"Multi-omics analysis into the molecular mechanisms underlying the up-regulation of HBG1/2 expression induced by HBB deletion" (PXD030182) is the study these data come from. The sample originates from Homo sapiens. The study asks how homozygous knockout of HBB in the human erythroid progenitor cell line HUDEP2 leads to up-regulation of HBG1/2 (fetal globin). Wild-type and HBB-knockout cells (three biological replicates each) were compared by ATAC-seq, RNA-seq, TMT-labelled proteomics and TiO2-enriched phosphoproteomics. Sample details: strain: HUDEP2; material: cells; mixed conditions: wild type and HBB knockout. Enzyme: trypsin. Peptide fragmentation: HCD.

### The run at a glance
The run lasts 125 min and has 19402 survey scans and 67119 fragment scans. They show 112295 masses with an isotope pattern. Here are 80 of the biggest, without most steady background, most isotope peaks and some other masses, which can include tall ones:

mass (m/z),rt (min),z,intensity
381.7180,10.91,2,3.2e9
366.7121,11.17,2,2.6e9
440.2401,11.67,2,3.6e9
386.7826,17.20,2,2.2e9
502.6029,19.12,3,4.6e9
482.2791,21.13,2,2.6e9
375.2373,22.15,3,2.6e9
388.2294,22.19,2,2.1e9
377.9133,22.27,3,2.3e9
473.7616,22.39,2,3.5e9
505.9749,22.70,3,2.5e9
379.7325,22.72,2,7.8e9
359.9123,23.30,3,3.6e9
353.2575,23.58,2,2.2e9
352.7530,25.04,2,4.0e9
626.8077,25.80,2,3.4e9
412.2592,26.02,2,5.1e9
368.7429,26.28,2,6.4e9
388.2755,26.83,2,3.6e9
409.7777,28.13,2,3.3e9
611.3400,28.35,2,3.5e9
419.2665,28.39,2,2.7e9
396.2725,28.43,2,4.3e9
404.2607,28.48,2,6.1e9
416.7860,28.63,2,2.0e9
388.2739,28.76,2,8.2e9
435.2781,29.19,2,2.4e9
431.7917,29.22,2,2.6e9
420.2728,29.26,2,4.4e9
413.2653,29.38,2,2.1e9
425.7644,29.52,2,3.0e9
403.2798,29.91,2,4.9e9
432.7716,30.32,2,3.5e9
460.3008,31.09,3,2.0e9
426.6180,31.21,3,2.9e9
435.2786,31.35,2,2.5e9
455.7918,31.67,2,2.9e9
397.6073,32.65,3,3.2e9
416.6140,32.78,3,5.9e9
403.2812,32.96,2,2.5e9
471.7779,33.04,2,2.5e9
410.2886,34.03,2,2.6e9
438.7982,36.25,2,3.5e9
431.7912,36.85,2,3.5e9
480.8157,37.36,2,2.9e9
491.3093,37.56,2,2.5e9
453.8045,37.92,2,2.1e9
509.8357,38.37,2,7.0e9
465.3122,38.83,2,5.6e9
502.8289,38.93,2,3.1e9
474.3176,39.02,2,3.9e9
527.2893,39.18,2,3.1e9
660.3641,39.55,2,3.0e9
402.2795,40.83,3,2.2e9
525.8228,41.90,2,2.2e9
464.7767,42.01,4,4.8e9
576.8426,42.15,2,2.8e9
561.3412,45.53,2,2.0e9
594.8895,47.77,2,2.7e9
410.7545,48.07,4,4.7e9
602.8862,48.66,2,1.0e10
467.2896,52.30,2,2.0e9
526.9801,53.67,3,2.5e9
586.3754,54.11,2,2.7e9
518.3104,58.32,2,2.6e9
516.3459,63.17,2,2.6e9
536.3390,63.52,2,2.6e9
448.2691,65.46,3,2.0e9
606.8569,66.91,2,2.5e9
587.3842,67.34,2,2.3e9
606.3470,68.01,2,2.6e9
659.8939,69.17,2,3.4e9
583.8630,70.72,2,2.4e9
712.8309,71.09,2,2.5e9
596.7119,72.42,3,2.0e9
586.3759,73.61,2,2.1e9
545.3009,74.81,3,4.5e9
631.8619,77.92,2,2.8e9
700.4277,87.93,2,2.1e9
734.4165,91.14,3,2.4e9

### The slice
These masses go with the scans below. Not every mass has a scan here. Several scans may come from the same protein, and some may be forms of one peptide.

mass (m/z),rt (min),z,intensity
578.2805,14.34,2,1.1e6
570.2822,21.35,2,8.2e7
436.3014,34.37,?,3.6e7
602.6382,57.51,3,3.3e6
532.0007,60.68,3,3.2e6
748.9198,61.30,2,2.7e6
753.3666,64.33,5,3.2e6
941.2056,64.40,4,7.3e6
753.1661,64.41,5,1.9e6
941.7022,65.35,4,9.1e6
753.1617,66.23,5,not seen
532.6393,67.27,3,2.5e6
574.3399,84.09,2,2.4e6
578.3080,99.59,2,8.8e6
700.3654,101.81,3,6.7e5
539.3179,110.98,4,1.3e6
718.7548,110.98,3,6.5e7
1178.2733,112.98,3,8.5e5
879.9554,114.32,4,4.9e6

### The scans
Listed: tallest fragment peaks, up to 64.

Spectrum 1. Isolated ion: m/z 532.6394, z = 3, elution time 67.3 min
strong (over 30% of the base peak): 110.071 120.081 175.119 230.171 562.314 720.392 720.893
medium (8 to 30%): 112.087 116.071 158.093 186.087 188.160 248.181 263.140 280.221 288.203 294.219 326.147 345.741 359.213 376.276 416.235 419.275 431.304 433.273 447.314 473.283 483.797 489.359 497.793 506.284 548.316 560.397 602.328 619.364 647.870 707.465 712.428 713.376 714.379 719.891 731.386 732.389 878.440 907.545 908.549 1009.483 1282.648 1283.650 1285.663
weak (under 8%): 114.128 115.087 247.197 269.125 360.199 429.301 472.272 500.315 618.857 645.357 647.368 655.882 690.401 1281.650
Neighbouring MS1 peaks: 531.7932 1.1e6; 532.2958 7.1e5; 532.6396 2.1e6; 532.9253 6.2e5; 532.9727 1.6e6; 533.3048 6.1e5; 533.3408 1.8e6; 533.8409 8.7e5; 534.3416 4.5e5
Peak annotations:
y1+: 175.119
y3+: 360.199
y4+: 473.283
y5+: 602.328
y7+: 878.440
y8+: 1009.483
b1++: 294.219
b3++: 433.273
b4++: 497.793
b5++: 562.314
b6++: 618.857
b7++: 647.368
y1-NH3+: 158.093
R-NH3 immonium: 112.087
F immonium: 120.081
intact tag: 230.171
b7++ M+1: 647.870
Candidate: [+229.1629]-K[+229.1629]MFEELGQR [near certain, 99%]
Protein: Heat shock protein 105 kDa (HSPH1, Q92598)

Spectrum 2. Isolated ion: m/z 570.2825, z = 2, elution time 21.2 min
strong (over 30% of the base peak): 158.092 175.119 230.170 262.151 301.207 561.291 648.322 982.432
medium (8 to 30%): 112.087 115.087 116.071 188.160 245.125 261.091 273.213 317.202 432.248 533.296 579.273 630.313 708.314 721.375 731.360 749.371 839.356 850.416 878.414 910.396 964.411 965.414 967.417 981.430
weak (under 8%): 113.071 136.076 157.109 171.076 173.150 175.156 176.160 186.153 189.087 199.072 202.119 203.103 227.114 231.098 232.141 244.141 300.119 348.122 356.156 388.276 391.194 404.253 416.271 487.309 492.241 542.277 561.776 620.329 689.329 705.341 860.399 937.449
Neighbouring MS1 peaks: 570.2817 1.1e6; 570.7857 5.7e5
Peak annotations:
y1+: 175.119
y2+: 262.151
y3+: 391.194
y4+: 492.241
y5+: 579.273
y6+: 708.314
y7+: 839.356
b1+: 301.207
b2+: 432.248
b3+: 561.291
b4+: 648.322
b5+: 749.371
b6+: 878.414
y1-H2O+: 157.109
y1-NH3+: 158.092
y2-H2O+: 244.141
y2-NH3+: 245.125
b4-H2O+: 630.313
b5-H2O+: 731.360
b6-H2O+: 860.399
a1+: 273.213
a2+: 404.253
a3+: 533.296
a4+: 620.329
a5+: 721.375
a6+: 850.416
internal-ST-H2O: 171.076
internal-ST: 189.087
internal-TE-CO: 203.103
internal-TE: 231.098
internal-ME: 261.091
internal-MES: 348.122
R-NH3 immonium: 112.087
intact tag: 230.170
Candidate: [+229.1629]-AMESTESR [near certain, 99%]
Protein: Double-stranded RNA-specific adenosine deaminase (ADAR, P55265)

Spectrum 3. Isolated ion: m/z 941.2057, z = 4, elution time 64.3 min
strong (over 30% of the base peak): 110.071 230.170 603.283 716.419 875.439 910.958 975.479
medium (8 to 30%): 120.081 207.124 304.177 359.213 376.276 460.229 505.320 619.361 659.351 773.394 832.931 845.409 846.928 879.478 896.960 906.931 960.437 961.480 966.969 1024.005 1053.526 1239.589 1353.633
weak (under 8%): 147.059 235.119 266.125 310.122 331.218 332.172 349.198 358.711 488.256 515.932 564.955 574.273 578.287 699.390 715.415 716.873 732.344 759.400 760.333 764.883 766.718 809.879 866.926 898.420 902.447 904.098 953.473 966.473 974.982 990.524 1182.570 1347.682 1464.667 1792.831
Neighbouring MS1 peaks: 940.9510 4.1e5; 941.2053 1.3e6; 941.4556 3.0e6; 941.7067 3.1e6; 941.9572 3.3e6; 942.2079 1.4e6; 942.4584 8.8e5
Peak annotations:
y1+: 376.276
y2+: 505.320
y3+: 619.361
y4+: 716.419
y4++: 358.711
y5+: 879.478
y6+: 1053.526
y7+: 1182.570
y8+: 1239.589
y9+: 1353.633
y11++: 809.879
y13++: 906.931
b1+: 359.213
b2+: 488.256
b3+: 603.283
b5+: 845.409
b6+: 960.437
b7++: 659.351
b9++: 773.394
b10++: 846.928
b11++: 875.439
b12++: 910.958
b13++: 975.479
b14++: 1024.005
y4-NH3+: 699.390
y10-NH3+: 1464.667
y10-H2O++: 732.344
y13-NH3++: 898.420
b9-NH3++: 764.883
b11-NH3++: 866.926
b12-NH3++: 902.447
b13-H2O++: 966.473
b13-NH3++: 966.969
a1+: 331.218
internal-PH-CO: 207.124
internal-PH: 235.119
internal-HQ: 266.125
internal-PPH: 332.172
internal-PPHQ: 460.229
internal-PPHQN: 574.273
internal-LEDK[+229.1629]: 715.415
H immonium: 110.071
F immonium: 120.081
intact tag: 230.170
Candidate: [+229.1629]-EEDLEDK[+229.1629]NNFGAEPPHQNGEC[+71.0371]YPNEK[+229.1629] [very likely, 90%]
Protein: Heat shock protein 105 kDa (HSPH1, Q92598)

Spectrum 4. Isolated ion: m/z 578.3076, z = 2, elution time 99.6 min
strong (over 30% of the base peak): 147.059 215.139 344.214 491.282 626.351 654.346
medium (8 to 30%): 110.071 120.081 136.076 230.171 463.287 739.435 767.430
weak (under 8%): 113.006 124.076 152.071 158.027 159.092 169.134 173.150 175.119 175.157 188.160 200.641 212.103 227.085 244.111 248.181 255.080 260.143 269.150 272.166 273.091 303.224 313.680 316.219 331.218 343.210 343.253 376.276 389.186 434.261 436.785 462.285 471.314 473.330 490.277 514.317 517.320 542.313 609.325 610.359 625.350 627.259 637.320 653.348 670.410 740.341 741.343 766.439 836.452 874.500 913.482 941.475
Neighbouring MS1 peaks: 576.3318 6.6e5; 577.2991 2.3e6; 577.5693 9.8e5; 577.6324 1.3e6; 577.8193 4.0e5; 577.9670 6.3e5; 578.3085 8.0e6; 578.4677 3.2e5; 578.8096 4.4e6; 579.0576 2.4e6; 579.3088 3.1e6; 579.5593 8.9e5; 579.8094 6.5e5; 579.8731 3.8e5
Peak annotations:
y2+: 215.139
y3+: 389.186
b1+: 344.214
b2+: 491.282
b3+: 654.346
b4+: 767.430
b5+: 941.475
b3-NH3+: 637.320
a1+: 316.219
a2+: 463.287
a3+: 626.351
a4+: 739.435
a5+: 913.482
F immonium: 120.081
Y immonium: 136.076
intact tag: 230.171
Candidate: [+229.1629]-NFYLC[+71.0371]PV [very likely, 90%]
Protein: Double-stranded RNA-specific adenosine deaminase (ADAR, P55265)

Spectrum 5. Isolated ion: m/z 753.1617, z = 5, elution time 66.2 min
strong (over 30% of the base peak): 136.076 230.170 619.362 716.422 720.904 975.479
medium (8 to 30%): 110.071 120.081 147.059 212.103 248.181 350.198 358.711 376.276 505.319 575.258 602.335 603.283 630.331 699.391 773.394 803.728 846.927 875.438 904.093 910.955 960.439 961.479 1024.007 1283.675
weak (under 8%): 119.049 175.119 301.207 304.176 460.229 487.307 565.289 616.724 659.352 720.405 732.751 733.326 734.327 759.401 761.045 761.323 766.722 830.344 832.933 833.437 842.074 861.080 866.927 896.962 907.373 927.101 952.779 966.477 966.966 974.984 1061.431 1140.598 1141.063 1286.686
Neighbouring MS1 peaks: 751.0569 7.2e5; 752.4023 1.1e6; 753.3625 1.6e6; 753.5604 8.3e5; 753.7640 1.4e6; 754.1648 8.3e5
The same neutral mass as scan 3, in a different charge state, but 2 min later. Shared peaks include that scan's b11++, b12++, b13++, b14++, y1+, y2+, y3+ and y4++.
Peak annotations:
y1+: 376.276
y2+: 505.319
y3+: 619.362
y4++: 358.711
b3+: 603.283
b6+: 960.439
b7++: 659.352
b9++: 773.394
b10++: 846.927
b11++: 875.438
b12++: 910.955
b13++: 975.479
b14++: 1024.007
b16++: 1141.063
b16+++: 761.045
b17+++: 803.728
y2-H2O+: 487.307
y3-NH3+: 602.335
y4-NH3+: 699.391
y4-NH3++: 350.198
b11-NH3++: 866.927
b13-H2O++: 966.477
b13-NH3++: 966.966
internal-PN: 212.103
internal-PPHQ: 460.229
H immonium: 110.071
F immonium: 120.081
Y immonium: 136.076
intact tag: 230.170
Candidate: [+229.1629]-EEDLEDK[+229.1629]NNFGAEPPHQNGEC[+71.0371]YPNEK[+229.1629] [very likely, 90%]
Protein: Heat shock protein 105 kDa (HSPH1, Q92598)

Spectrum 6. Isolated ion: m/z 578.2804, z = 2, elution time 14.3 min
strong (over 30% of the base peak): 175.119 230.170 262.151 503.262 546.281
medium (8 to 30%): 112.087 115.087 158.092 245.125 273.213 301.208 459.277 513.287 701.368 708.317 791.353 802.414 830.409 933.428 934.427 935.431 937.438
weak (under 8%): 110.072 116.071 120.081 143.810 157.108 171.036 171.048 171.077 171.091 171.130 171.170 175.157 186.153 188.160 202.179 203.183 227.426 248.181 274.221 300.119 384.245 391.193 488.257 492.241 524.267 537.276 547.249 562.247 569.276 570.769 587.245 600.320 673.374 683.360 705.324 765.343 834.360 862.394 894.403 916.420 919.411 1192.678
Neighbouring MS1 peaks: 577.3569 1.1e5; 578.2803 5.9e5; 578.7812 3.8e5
Compared with scan 2, this peptide measures about 16.00 Da heavier. Shared peaks include scan 2's b1+, y1+, y2+, y3+, y4+ and y6+. Shifted by that mass: that scan's b6+ to 894.403.
Peak annotations:
y1+: 175.119
y2+: 262.151
y3+: 391.193
y4+: 492.241
y6+: 708.317
b1+: 301.208
b6+: 894.403
y1-H2O+: 157.108
y1-NH3+: 158.092
y2-NH3+: 245.125
y5-NH3+: 562.247
y7-CH4SO+: 791.353
b2-CH4SO+: 384.245
b3-CH4SO+: 513.287
b4-CH4SO+: 600.320
b5-CH4SO+: 701.368
b6-CH4SO+: 830.409
a1+: 273.213
parent-CH4SO++: 546.281
parent-H2O++: 569.276
R-NH3 immonium: 112.087
intact tag: 230.170
Candidate: [+229.1629]-AM[+15.9949]ESTESR [near certain, 99%]
Protein: Double-stranded RNA-specific adenosine deaminase (ADAR, P55265)

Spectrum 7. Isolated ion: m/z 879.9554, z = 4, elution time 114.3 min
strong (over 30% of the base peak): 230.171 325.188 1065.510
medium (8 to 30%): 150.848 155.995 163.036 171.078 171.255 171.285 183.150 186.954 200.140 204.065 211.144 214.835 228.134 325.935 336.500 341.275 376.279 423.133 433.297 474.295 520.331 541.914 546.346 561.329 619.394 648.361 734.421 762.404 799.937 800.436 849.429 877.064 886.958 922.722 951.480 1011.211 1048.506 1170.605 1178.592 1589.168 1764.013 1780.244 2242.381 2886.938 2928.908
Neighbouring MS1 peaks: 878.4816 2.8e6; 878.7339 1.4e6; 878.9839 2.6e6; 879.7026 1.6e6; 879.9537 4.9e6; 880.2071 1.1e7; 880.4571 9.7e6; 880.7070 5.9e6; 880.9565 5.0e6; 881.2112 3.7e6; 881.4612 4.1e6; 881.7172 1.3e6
Peak annotations:
y1+: 376.279
y2+: 433.297
y3+: 520.331
y4+: 619.394
y5+: 734.421
y6++: 546.346
y10++: 799.937
y11++: 886.958
y12++: 951.480
b2+: 474.295
b3+: 561.329
b4+: 648.361
b5+: 762.404
b6+: 849.429
b8+: 1065.510
b9+: 1178.592
internal-LP-CO: 183.150
internal-LN-CO: 200.140
internal-LP: 211.144
internal-LN: 228.134
internal-PLN: 325.188
intact tag: 230.171
y10++ M+1: 800.436
Candidate: [+229.1629]-LMSSNSTDLPLNIEC[+71.0371]FMNDK[+229.1629]DVSGK[+229.1629] [very likely, 90%]
Protein: Heat shock protein 105 kDa (HSPH1, Q92598)

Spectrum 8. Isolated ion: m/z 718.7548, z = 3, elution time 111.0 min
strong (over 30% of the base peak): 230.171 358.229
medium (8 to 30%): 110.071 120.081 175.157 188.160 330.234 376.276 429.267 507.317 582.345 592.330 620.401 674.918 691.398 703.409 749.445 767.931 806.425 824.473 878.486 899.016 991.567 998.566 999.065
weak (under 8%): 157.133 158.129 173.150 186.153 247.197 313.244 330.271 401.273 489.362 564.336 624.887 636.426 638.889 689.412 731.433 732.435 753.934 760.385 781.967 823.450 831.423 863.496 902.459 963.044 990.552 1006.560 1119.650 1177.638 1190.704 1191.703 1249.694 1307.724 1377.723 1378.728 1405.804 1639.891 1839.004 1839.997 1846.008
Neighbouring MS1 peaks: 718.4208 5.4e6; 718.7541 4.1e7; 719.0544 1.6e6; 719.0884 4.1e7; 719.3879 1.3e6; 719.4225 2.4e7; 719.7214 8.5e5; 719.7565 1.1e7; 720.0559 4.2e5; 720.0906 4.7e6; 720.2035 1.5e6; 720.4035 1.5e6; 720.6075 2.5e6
Peak annotations:
y1+: 376.276
y2+: 507.317
y3+: 620.401
y4+: 749.445
y5+: 878.486
y6+: 991.567
y7++: 674.918
y8++: 732.435
y9++: 781.967
y10++: 863.496
y11++: 899.016
b1+: 358.229
b2+: 429.267
b3+: 592.330
b4+: 691.398
b5+: 806.425
b6++: 582.345
b7++: 638.889
b8+: 1405.804
b8++: 703.409
b9++: 767.931
b10++: 824.473
y4-H2O+: 731.433
a1+: 330.234
a2+: 401.273
a3+: 564.336
intact tag: 230.171
Candidate: [+229.1629]-QAYVDK[+229.1629]LEELMK[+229.1629] [near certain, 99%]
Protein: Heat shock protein 105 kDa (HSPH1, Q92598)

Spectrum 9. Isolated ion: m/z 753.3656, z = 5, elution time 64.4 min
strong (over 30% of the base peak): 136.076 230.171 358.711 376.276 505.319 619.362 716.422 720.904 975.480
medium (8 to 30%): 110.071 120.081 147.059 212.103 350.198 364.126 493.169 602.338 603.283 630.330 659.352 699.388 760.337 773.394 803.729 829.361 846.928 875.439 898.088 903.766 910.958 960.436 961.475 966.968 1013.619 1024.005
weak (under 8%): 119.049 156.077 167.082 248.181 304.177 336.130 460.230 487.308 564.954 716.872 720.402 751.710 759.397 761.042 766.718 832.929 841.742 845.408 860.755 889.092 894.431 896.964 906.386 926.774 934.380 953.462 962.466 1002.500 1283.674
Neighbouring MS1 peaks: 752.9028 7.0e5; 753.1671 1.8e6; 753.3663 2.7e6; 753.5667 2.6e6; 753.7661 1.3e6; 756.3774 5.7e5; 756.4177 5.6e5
Peak annotations:
y1+: 376.276
y2+: 505.319
y3+: 619.362
y4+: 716.422
y4++: 358.711
b3+: 603.283
b5+: 845.408
b6+: 960.436
b7++: 659.352
b9++: 773.394
b10++: 846.928
b11++: 875.439
b12++: 910.958
b13++: 975.480
b14++: 1024.005
b16+++: 761.042
b17+++: 803.729
b18+++: 841.742
b19+++: 860.755
b20+++: 903.766
y2-H2O+: 487.308
y3-NH3+: 602.338
y4-NH3+: 699.388
y4-NH3++: 350.198
b13-NH3++: 966.968
internal-PN: 212.103
internal-PPHQ: 460.230
H immonium: 110.071
F immonium: 120.081
Y immonium: 136.076
intact tag: 230.171
Candidate: [+229.1629]-EEDLEDK[+229.1629]NNFGAEPPHQNGEC[+71.0371]YPNEK[+229.1629] with an M+1 precursor [likely, 65%]; or [+229.1629]-EEDLEDK[+229.1629]NNFGAEPPHQN[+0.9840]GEC[+71.0371]YPNEK[+229.1629] [long shot, 25%]
A deamidated peptide is hard to tell from a heavier isotope of the unmodified one.
Protein: Heat shock protein 105 kDa (HSPH1, Q92598)

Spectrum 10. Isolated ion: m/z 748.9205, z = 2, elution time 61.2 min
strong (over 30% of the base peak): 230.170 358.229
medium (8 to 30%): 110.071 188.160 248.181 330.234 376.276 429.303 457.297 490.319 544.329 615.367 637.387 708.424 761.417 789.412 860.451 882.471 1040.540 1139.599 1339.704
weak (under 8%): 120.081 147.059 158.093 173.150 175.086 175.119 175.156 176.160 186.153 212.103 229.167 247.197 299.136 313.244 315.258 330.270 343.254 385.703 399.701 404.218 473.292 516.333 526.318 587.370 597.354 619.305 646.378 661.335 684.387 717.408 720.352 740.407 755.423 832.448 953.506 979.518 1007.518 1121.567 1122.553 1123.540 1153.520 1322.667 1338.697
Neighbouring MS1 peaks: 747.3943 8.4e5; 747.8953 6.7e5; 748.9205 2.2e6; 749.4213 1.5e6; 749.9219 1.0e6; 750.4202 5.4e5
Peak annotations:
y1+: 376.276
y2+: 490.319
y3+: 637.387
y4+: 708.424
y5+: 882.471
y6+: 953.506
y7+: 1040.540
y8+: 1139.599
b1+: 358.229
b2+: 457.297
b3+: 544.329
b4+: 615.367
b5+: 789.412
b6+: 860.451
b7+: 1007.518
b8+: 1121.567
y2-NH3+: 473.292
b3-H2O+: 526.318
b4-H2O+: 597.354
a1+: 330.234
a2+: 429.303
a3+: 516.333
a4+: 587.370
a5+: 761.417
a7+: 979.518
parent-NH3++: 740.407
F immonium: 120.081
intact tag: 230.170
Candidate: [+229.1629]-QVSAC[+71.0371]AFNK[+229.1629] [very likely, 90%]
Protein: Heat shock protein 105 kDa (HSPH1, Q92598)

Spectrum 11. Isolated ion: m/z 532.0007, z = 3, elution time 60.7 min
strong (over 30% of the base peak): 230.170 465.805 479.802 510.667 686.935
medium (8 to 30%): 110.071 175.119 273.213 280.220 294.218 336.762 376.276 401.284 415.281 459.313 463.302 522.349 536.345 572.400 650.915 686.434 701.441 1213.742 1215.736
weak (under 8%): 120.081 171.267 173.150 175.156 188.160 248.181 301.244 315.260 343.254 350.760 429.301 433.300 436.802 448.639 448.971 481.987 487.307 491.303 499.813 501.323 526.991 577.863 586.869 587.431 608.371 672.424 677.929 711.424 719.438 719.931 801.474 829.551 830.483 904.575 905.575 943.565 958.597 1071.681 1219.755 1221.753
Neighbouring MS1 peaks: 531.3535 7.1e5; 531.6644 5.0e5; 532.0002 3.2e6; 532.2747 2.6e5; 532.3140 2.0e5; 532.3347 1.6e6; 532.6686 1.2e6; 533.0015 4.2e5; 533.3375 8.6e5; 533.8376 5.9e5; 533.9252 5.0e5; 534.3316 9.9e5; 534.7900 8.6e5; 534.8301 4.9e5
Peak annotations:
y1+: 376.276
b1+: 587.431
b1++: 294.218
b2++: 350.760
b3+: 829.551
b3++: 415.281
b4+: 958.597
b4++: 479.802
b5+: 1071.681
b5++: 536.345
y2-CH4SO+: 459.313
y3-CH4SO+: 572.400
y4-CH4SO+: 701.441
y5-CH4SO+: 830.483
y6-CH4SO+: 943.565
parent-CH4SO+++: 510.667
intact tag: 230.170
Candidate: [+229.1629]-K[+229.1629]LEELM[+15.9949]K[+229.1629] [very likely, 90%]; or [+229.1629]-K[+229.1629]IEELM[+15.9949]K[+229.1629] [long shot, 10%]
The I/L forms fit the peaks equally well.
Protein: Heat shock protein 105 kDa (HSPH1, Q92598) (or a close relative)

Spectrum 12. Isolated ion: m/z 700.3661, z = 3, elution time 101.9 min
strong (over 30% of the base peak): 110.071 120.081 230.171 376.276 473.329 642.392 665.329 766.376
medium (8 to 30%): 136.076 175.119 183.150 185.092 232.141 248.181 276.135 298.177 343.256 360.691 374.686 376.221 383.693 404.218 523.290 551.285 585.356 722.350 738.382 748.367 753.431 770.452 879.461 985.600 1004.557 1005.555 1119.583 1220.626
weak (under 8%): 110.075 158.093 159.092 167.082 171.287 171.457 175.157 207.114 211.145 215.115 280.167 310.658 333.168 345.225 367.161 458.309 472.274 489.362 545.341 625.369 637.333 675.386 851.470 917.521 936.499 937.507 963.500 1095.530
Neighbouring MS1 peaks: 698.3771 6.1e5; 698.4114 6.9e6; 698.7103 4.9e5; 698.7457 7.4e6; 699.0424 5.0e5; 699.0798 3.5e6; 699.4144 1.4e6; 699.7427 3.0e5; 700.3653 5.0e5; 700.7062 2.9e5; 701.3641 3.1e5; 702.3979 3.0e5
Peak annotations:
y1+: 175.119
y2+: 232.141
y3+: 345.225
y4+: 458.309
y5+: 545.341
y6+: 642.392
y7+: 770.452
y8+: 917.521
y9+: 1004.557
y10+: 1119.583
y11+: 1220.626
b1+: 404.218
b2+: 551.285
b3+: 665.329
b4+: 766.376
b5+: 879.461
b7+: 1095.530
y1-NH3+: 158.093
y2-NH3+: 215.115
y6-NH3+: 625.369
y7-NH3+: 753.431
b4-H2O+: 748.367
a1+: 376.221
a2+: 523.290
a3+: 637.333
a4+: 738.382
a5+: 851.470
internal-PS-H2O: 167.082
internal-PS: 185.092
internal-FQ: 276.135
internal-PSL-H2O: 280.167
internal-PSL: 298.177
F immonium: 120.081
intact tag: 230.171
y9+ M+1: 1005.555
Candidate: [+229.1629]-C[+71.0371]FNTLTN[+0.9840]SFQPSLLGR [very likely, 90%]
Protein: Double-stranded RNA-specific adenosine deaminase (ADAR, P55265)

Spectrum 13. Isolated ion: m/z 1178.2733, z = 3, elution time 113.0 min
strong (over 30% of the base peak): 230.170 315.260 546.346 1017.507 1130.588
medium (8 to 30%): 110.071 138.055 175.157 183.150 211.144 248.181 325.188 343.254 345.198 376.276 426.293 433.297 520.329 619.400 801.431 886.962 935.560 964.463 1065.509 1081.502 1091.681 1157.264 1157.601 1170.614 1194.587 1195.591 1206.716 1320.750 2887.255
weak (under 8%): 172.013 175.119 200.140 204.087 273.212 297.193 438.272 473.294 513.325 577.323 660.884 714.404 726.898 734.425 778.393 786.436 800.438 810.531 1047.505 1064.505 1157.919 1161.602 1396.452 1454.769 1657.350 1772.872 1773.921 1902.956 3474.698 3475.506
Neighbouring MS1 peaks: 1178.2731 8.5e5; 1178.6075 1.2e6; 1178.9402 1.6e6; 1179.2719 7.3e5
Relative to scan 7, this peptide measures about 16.01 Da heavier. Recurring here: scan 7's y1+, y2+, y3+, y4+, y5+, y6++ and y11++. Moved by the same mass: scan 7's b3+ to 577.323, b5+ to 778.393, b8+ to 1081.502, b9+ to 1194.587.
Peak annotations:
y1+: 376.276
y2+: 433.297
y3+: 520.329
y4+: 619.400
y5+: 734.425
y6+: 1091.681
y6++: 546.346
y7+: 1206.716
y8+: 1320.750
y8++: 660.884
y11++: 886.962
b1+: 343.254
b3+: 577.323
b5+: 778.393
b8+: 1081.502
b9+: 1194.587
y16-NH3++: 1161.602
b2-CH4SO+: 426.293
b3-CH4SO+: 513.325
b5-CH4SO+: 714.404
b6-CH4SO+: 801.431
b8-CH4SO+: 1017.507
b9-CH4SO+: 1130.588
b12-CH4SO+: 1454.769
a1+: 315.260
internal-PLN: 325.188
internal-LPLN: 438.272
intact tag: 230.170
b9+ M+1: 1195.591
Candidate: [+229.1629]-LM[+15.9949]SSNSTDLPLNIEC[+71.0371]FMNDK[+229.1629]DVSGK[+229.1629] [very likely, 90%]
Protein: Heat shock protein 105 kDa (HSPH1, Q92598)

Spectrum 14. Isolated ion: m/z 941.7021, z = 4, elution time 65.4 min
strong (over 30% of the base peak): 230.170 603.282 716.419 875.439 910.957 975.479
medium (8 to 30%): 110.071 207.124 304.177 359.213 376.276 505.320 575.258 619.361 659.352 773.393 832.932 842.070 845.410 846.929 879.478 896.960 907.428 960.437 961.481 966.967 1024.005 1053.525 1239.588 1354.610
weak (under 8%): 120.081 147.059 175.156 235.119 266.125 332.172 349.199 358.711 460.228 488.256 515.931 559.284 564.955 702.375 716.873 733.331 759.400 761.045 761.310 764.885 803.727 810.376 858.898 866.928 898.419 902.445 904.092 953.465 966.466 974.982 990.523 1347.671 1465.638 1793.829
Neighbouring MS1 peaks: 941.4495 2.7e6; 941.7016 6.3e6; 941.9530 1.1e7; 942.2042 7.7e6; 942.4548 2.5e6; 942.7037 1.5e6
Peak annotations:
y1+: 376.276
y2+: 505.320
y3+: 619.361
y4+: 716.419
y4++: 358.711
y5+: 879.478
y6+: 1053.525
y8+: 1239.588
y9+: 1354.610
y11++: 810.376
y12++: 858.898
y13++: 907.428
b1+: 359.213
b2+: 488.256
b3+: 603.282
b5+: 845.410
b6+: 960.437
b7++: 659.352
b9++: 773.393
b10++: 846.929
b11++: 875.439
b12++: 910.957
b13++: 975.479
b14++: 1024.005
b16+++: 761.045
b17+++: 803.727
b18+++: 842.070
b20+++: 904.092
y10-NH3+: 1465.638
y10-NH3++: 733.331
y13-H2O++: 898.419
b9-NH3++: 764.885
b11-NH3++: 866.928
b12-NH3++: 902.445
b13-H2O++: 966.466
b13-NH3++: 966.967
internal-PH-CO: 207.124
internal-PH: 235.119
internal-HQ: 266.125
internal-PPH: 332.172
internal-PPHQ: 460.228
internal-PPHQN[+0.9840]: 575.258
H immonium: 110.071
F immonium: 120.081
intact tag: 230.170
Candidate: [+229.1629]-EEDLEDK[+229.1629]NNFGAEPPHQN[+0.9840]GEC[+71.0371]YPNEK[+229.1629] with an M+1 precursor [very likely, 90%]
Protein: Heat shock protein 105 kDa (HSPH1, Q92598)

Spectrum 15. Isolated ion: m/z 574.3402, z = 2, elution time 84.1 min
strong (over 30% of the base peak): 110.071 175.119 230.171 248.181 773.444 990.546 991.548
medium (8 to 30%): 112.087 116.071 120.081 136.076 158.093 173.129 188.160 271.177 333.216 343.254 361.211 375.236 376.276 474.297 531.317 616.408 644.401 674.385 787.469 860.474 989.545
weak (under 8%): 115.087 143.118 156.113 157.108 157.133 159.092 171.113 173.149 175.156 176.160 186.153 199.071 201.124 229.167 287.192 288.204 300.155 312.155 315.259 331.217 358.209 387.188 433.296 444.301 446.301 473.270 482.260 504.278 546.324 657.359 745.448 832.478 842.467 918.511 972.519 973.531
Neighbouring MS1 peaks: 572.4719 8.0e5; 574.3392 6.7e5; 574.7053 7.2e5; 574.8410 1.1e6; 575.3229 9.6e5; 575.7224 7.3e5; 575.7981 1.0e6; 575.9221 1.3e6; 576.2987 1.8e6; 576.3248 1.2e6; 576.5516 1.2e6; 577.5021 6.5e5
Peak annotations:
y1+: 175.119
y2+: 288.204
y3+: 375.236
y4+: 504.278
y6+: 674.385
y7+: 787.469
b1+: 361.211
b2+: 474.297
b3+: 531.317
b4+: 644.401
b5+: 773.444
b6+: 860.474
y1-H2O+: 157.108
y1-NH3+: 158.093
y2-NH3+: 271.177
y3-NH3+: 358.209
y6-NH3+: 657.359
b6-H2O+: 842.467
a1+: 333.216
a2+: 446.301
a4+: 616.408
a5+: 745.448
a6+: 832.478
internal-GLE: 300.155
internal-GLES: 387.188
R-NH3 immonium: 112.087
intact tag: 230.171
Candidate: [+229.1629]-MIGLESLR [near certain, 99%]
Protein: Volume-regulated anion channel subunit LRRC8D (LRRC8D, Q7L1W4)

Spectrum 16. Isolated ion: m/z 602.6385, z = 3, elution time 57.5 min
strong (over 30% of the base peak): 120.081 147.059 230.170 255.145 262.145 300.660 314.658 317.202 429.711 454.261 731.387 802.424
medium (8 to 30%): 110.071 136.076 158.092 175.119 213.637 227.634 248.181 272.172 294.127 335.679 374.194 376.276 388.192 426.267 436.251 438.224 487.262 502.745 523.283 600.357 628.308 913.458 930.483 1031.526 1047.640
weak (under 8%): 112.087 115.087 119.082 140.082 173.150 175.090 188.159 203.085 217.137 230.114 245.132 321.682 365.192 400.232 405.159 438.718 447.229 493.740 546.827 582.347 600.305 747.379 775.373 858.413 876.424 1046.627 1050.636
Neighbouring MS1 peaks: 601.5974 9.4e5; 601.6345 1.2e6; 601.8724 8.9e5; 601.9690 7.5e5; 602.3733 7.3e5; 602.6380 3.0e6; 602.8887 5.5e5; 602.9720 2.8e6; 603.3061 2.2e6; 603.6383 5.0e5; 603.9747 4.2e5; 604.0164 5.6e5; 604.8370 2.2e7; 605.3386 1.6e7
Peak annotations:
y1+: 175.119
y2+: 272.172
y3+: 400.232
y4+: 487.262
y6+: 731.387
y7+: 802.424
y8+: 930.483
y9+: 1031.526
b1+: 317.202
b2+: 454.261
b2++: 227.634
b3+: 628.308
b3++: 314.658
b4+: 775.373
b4++: 388.192
b5+: 876.424
b5++: 438.718
b6++: 502.745
y1-NH3+: 158.092
y2-NH3+: 255.145
y8-NH3+: 913.458
b2-H2O+: 436.251
b5-H2O+: 858.413
b5-H2O++: 429.711
b6-H2O++: 493.740
a2+: 426.267
a4+: 747.379
internal-AM-CO: 175.090
internal-AM: 203.085
internal-ML-CO: 217.137
internal-TQ: 230.114
internal-ML: 245.132
H immonium: 110.071
R-NH3 immonium: 112.087
F immonium: 120.081
intact tag: 230.170
Candidate: [+229.1629]-SHC[+71.0371]FTQAMLSQPR [very likely, 90%]
Protein: Phosphatidylethanolamine N-methyltransferase (PEMT, Q9UBM1)

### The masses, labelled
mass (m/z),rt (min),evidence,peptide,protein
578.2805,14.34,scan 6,[+229.1629]-AM[+15.9949]ESTESR,ADAR
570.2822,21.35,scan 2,[+229.1629]-AMESTESR,ADAR
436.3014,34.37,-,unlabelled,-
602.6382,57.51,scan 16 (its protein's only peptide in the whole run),[+229.1629]-SHC[+71.0371]FTQAMLSQPR,PEMT (rests on one peptide)
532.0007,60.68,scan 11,[+229.1629]-K[+229.1629]LEELM[+15.9949]K[+229.1629],HSPH1 (or a close relative)
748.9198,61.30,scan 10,[+229.1629]-QVSAC[+71.0371]AFNK[+229.1629],HSPH1
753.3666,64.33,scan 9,[+229.1629]-EEDLEDK[+229.1629]NNFGAEPPHQNGEC[+71.0371]YPNEK[+229.1629] with an M+1 precursor (uncertain),HSPH1
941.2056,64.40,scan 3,[+229.1629]-EEDLEDK[+229.1629]NNFGAEPPHQNGEC[+71.0371]YPNEK[+229.1629],HSPH1
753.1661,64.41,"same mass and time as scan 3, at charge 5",[+229.1629]-EEDLEDK[+229.1629]NNFGAEPPHQNGEC[+71.0371]YPNEK[+229.1629],HSPH1
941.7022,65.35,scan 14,[+229.1629]-EEDLEDK[+229.1629]NNFGAEPPHQN[+0.9840]GEC[+71.0371]YPNEK[+229.1629] with an M+1 precursor,HSPH1
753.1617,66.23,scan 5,[+229.1629]-EEDLEDK[+229.1629]NNFGAEPPHQNGEC[+71.0371]YPNEK[+229.1629],HSPH1
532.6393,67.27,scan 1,[+229.1629]-K[+229.1629]MFEELGQR,HSPH1
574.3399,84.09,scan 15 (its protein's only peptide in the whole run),[+229.1629]-MIGLESLR,LRRC8D (rests on one peptide)
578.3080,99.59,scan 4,[+229.1629]-NFYLC[+71.0371]PV,ADAR
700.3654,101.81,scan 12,[+229.1629]-C[+71.0371]FNTLTN[+0.9840]SFQPSLLGR,ADAR
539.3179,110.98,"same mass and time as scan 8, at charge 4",[+229.1629]-QAYVDK[+229.1629]LEELMK[+229.1629],HSPH1
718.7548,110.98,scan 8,[+229.1629]-QAYVDK[+229.1629]LEELMK[+229.1629],HSPH1
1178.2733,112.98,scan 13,[+229.1629]-LM[+15.9949]SSNSTDLPLNIEC[+71.0371]FMNDK[+229.1629]DVSGK[+229.1629],HSPH1
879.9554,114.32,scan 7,[+229.1629]-LMSSNSTDLPLNIEC[+71.0371]FMNDK[+229.1629]DVSGK[+229.1629],HSPH1

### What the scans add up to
- Scans 1, 3, 5, 7, 8, 9, 10, 11, 13 and 14: 6 peptides of Heat shock protein 105 kDa (HSPH1, Q92598). These scans cover residues 209-217, 276-300, 686-697, 714-722 and 825-850 of its 858 residues. 1 of the peptides could also come from a close relative.
- Scans 2, 4, 6 and 12: 3 peptides of Double-stranded RNA-specific adenosine deaminase (ADAR, P55265). These scans cover residues 851-866, 980-987 and 1220-1226 of its 1226 residues.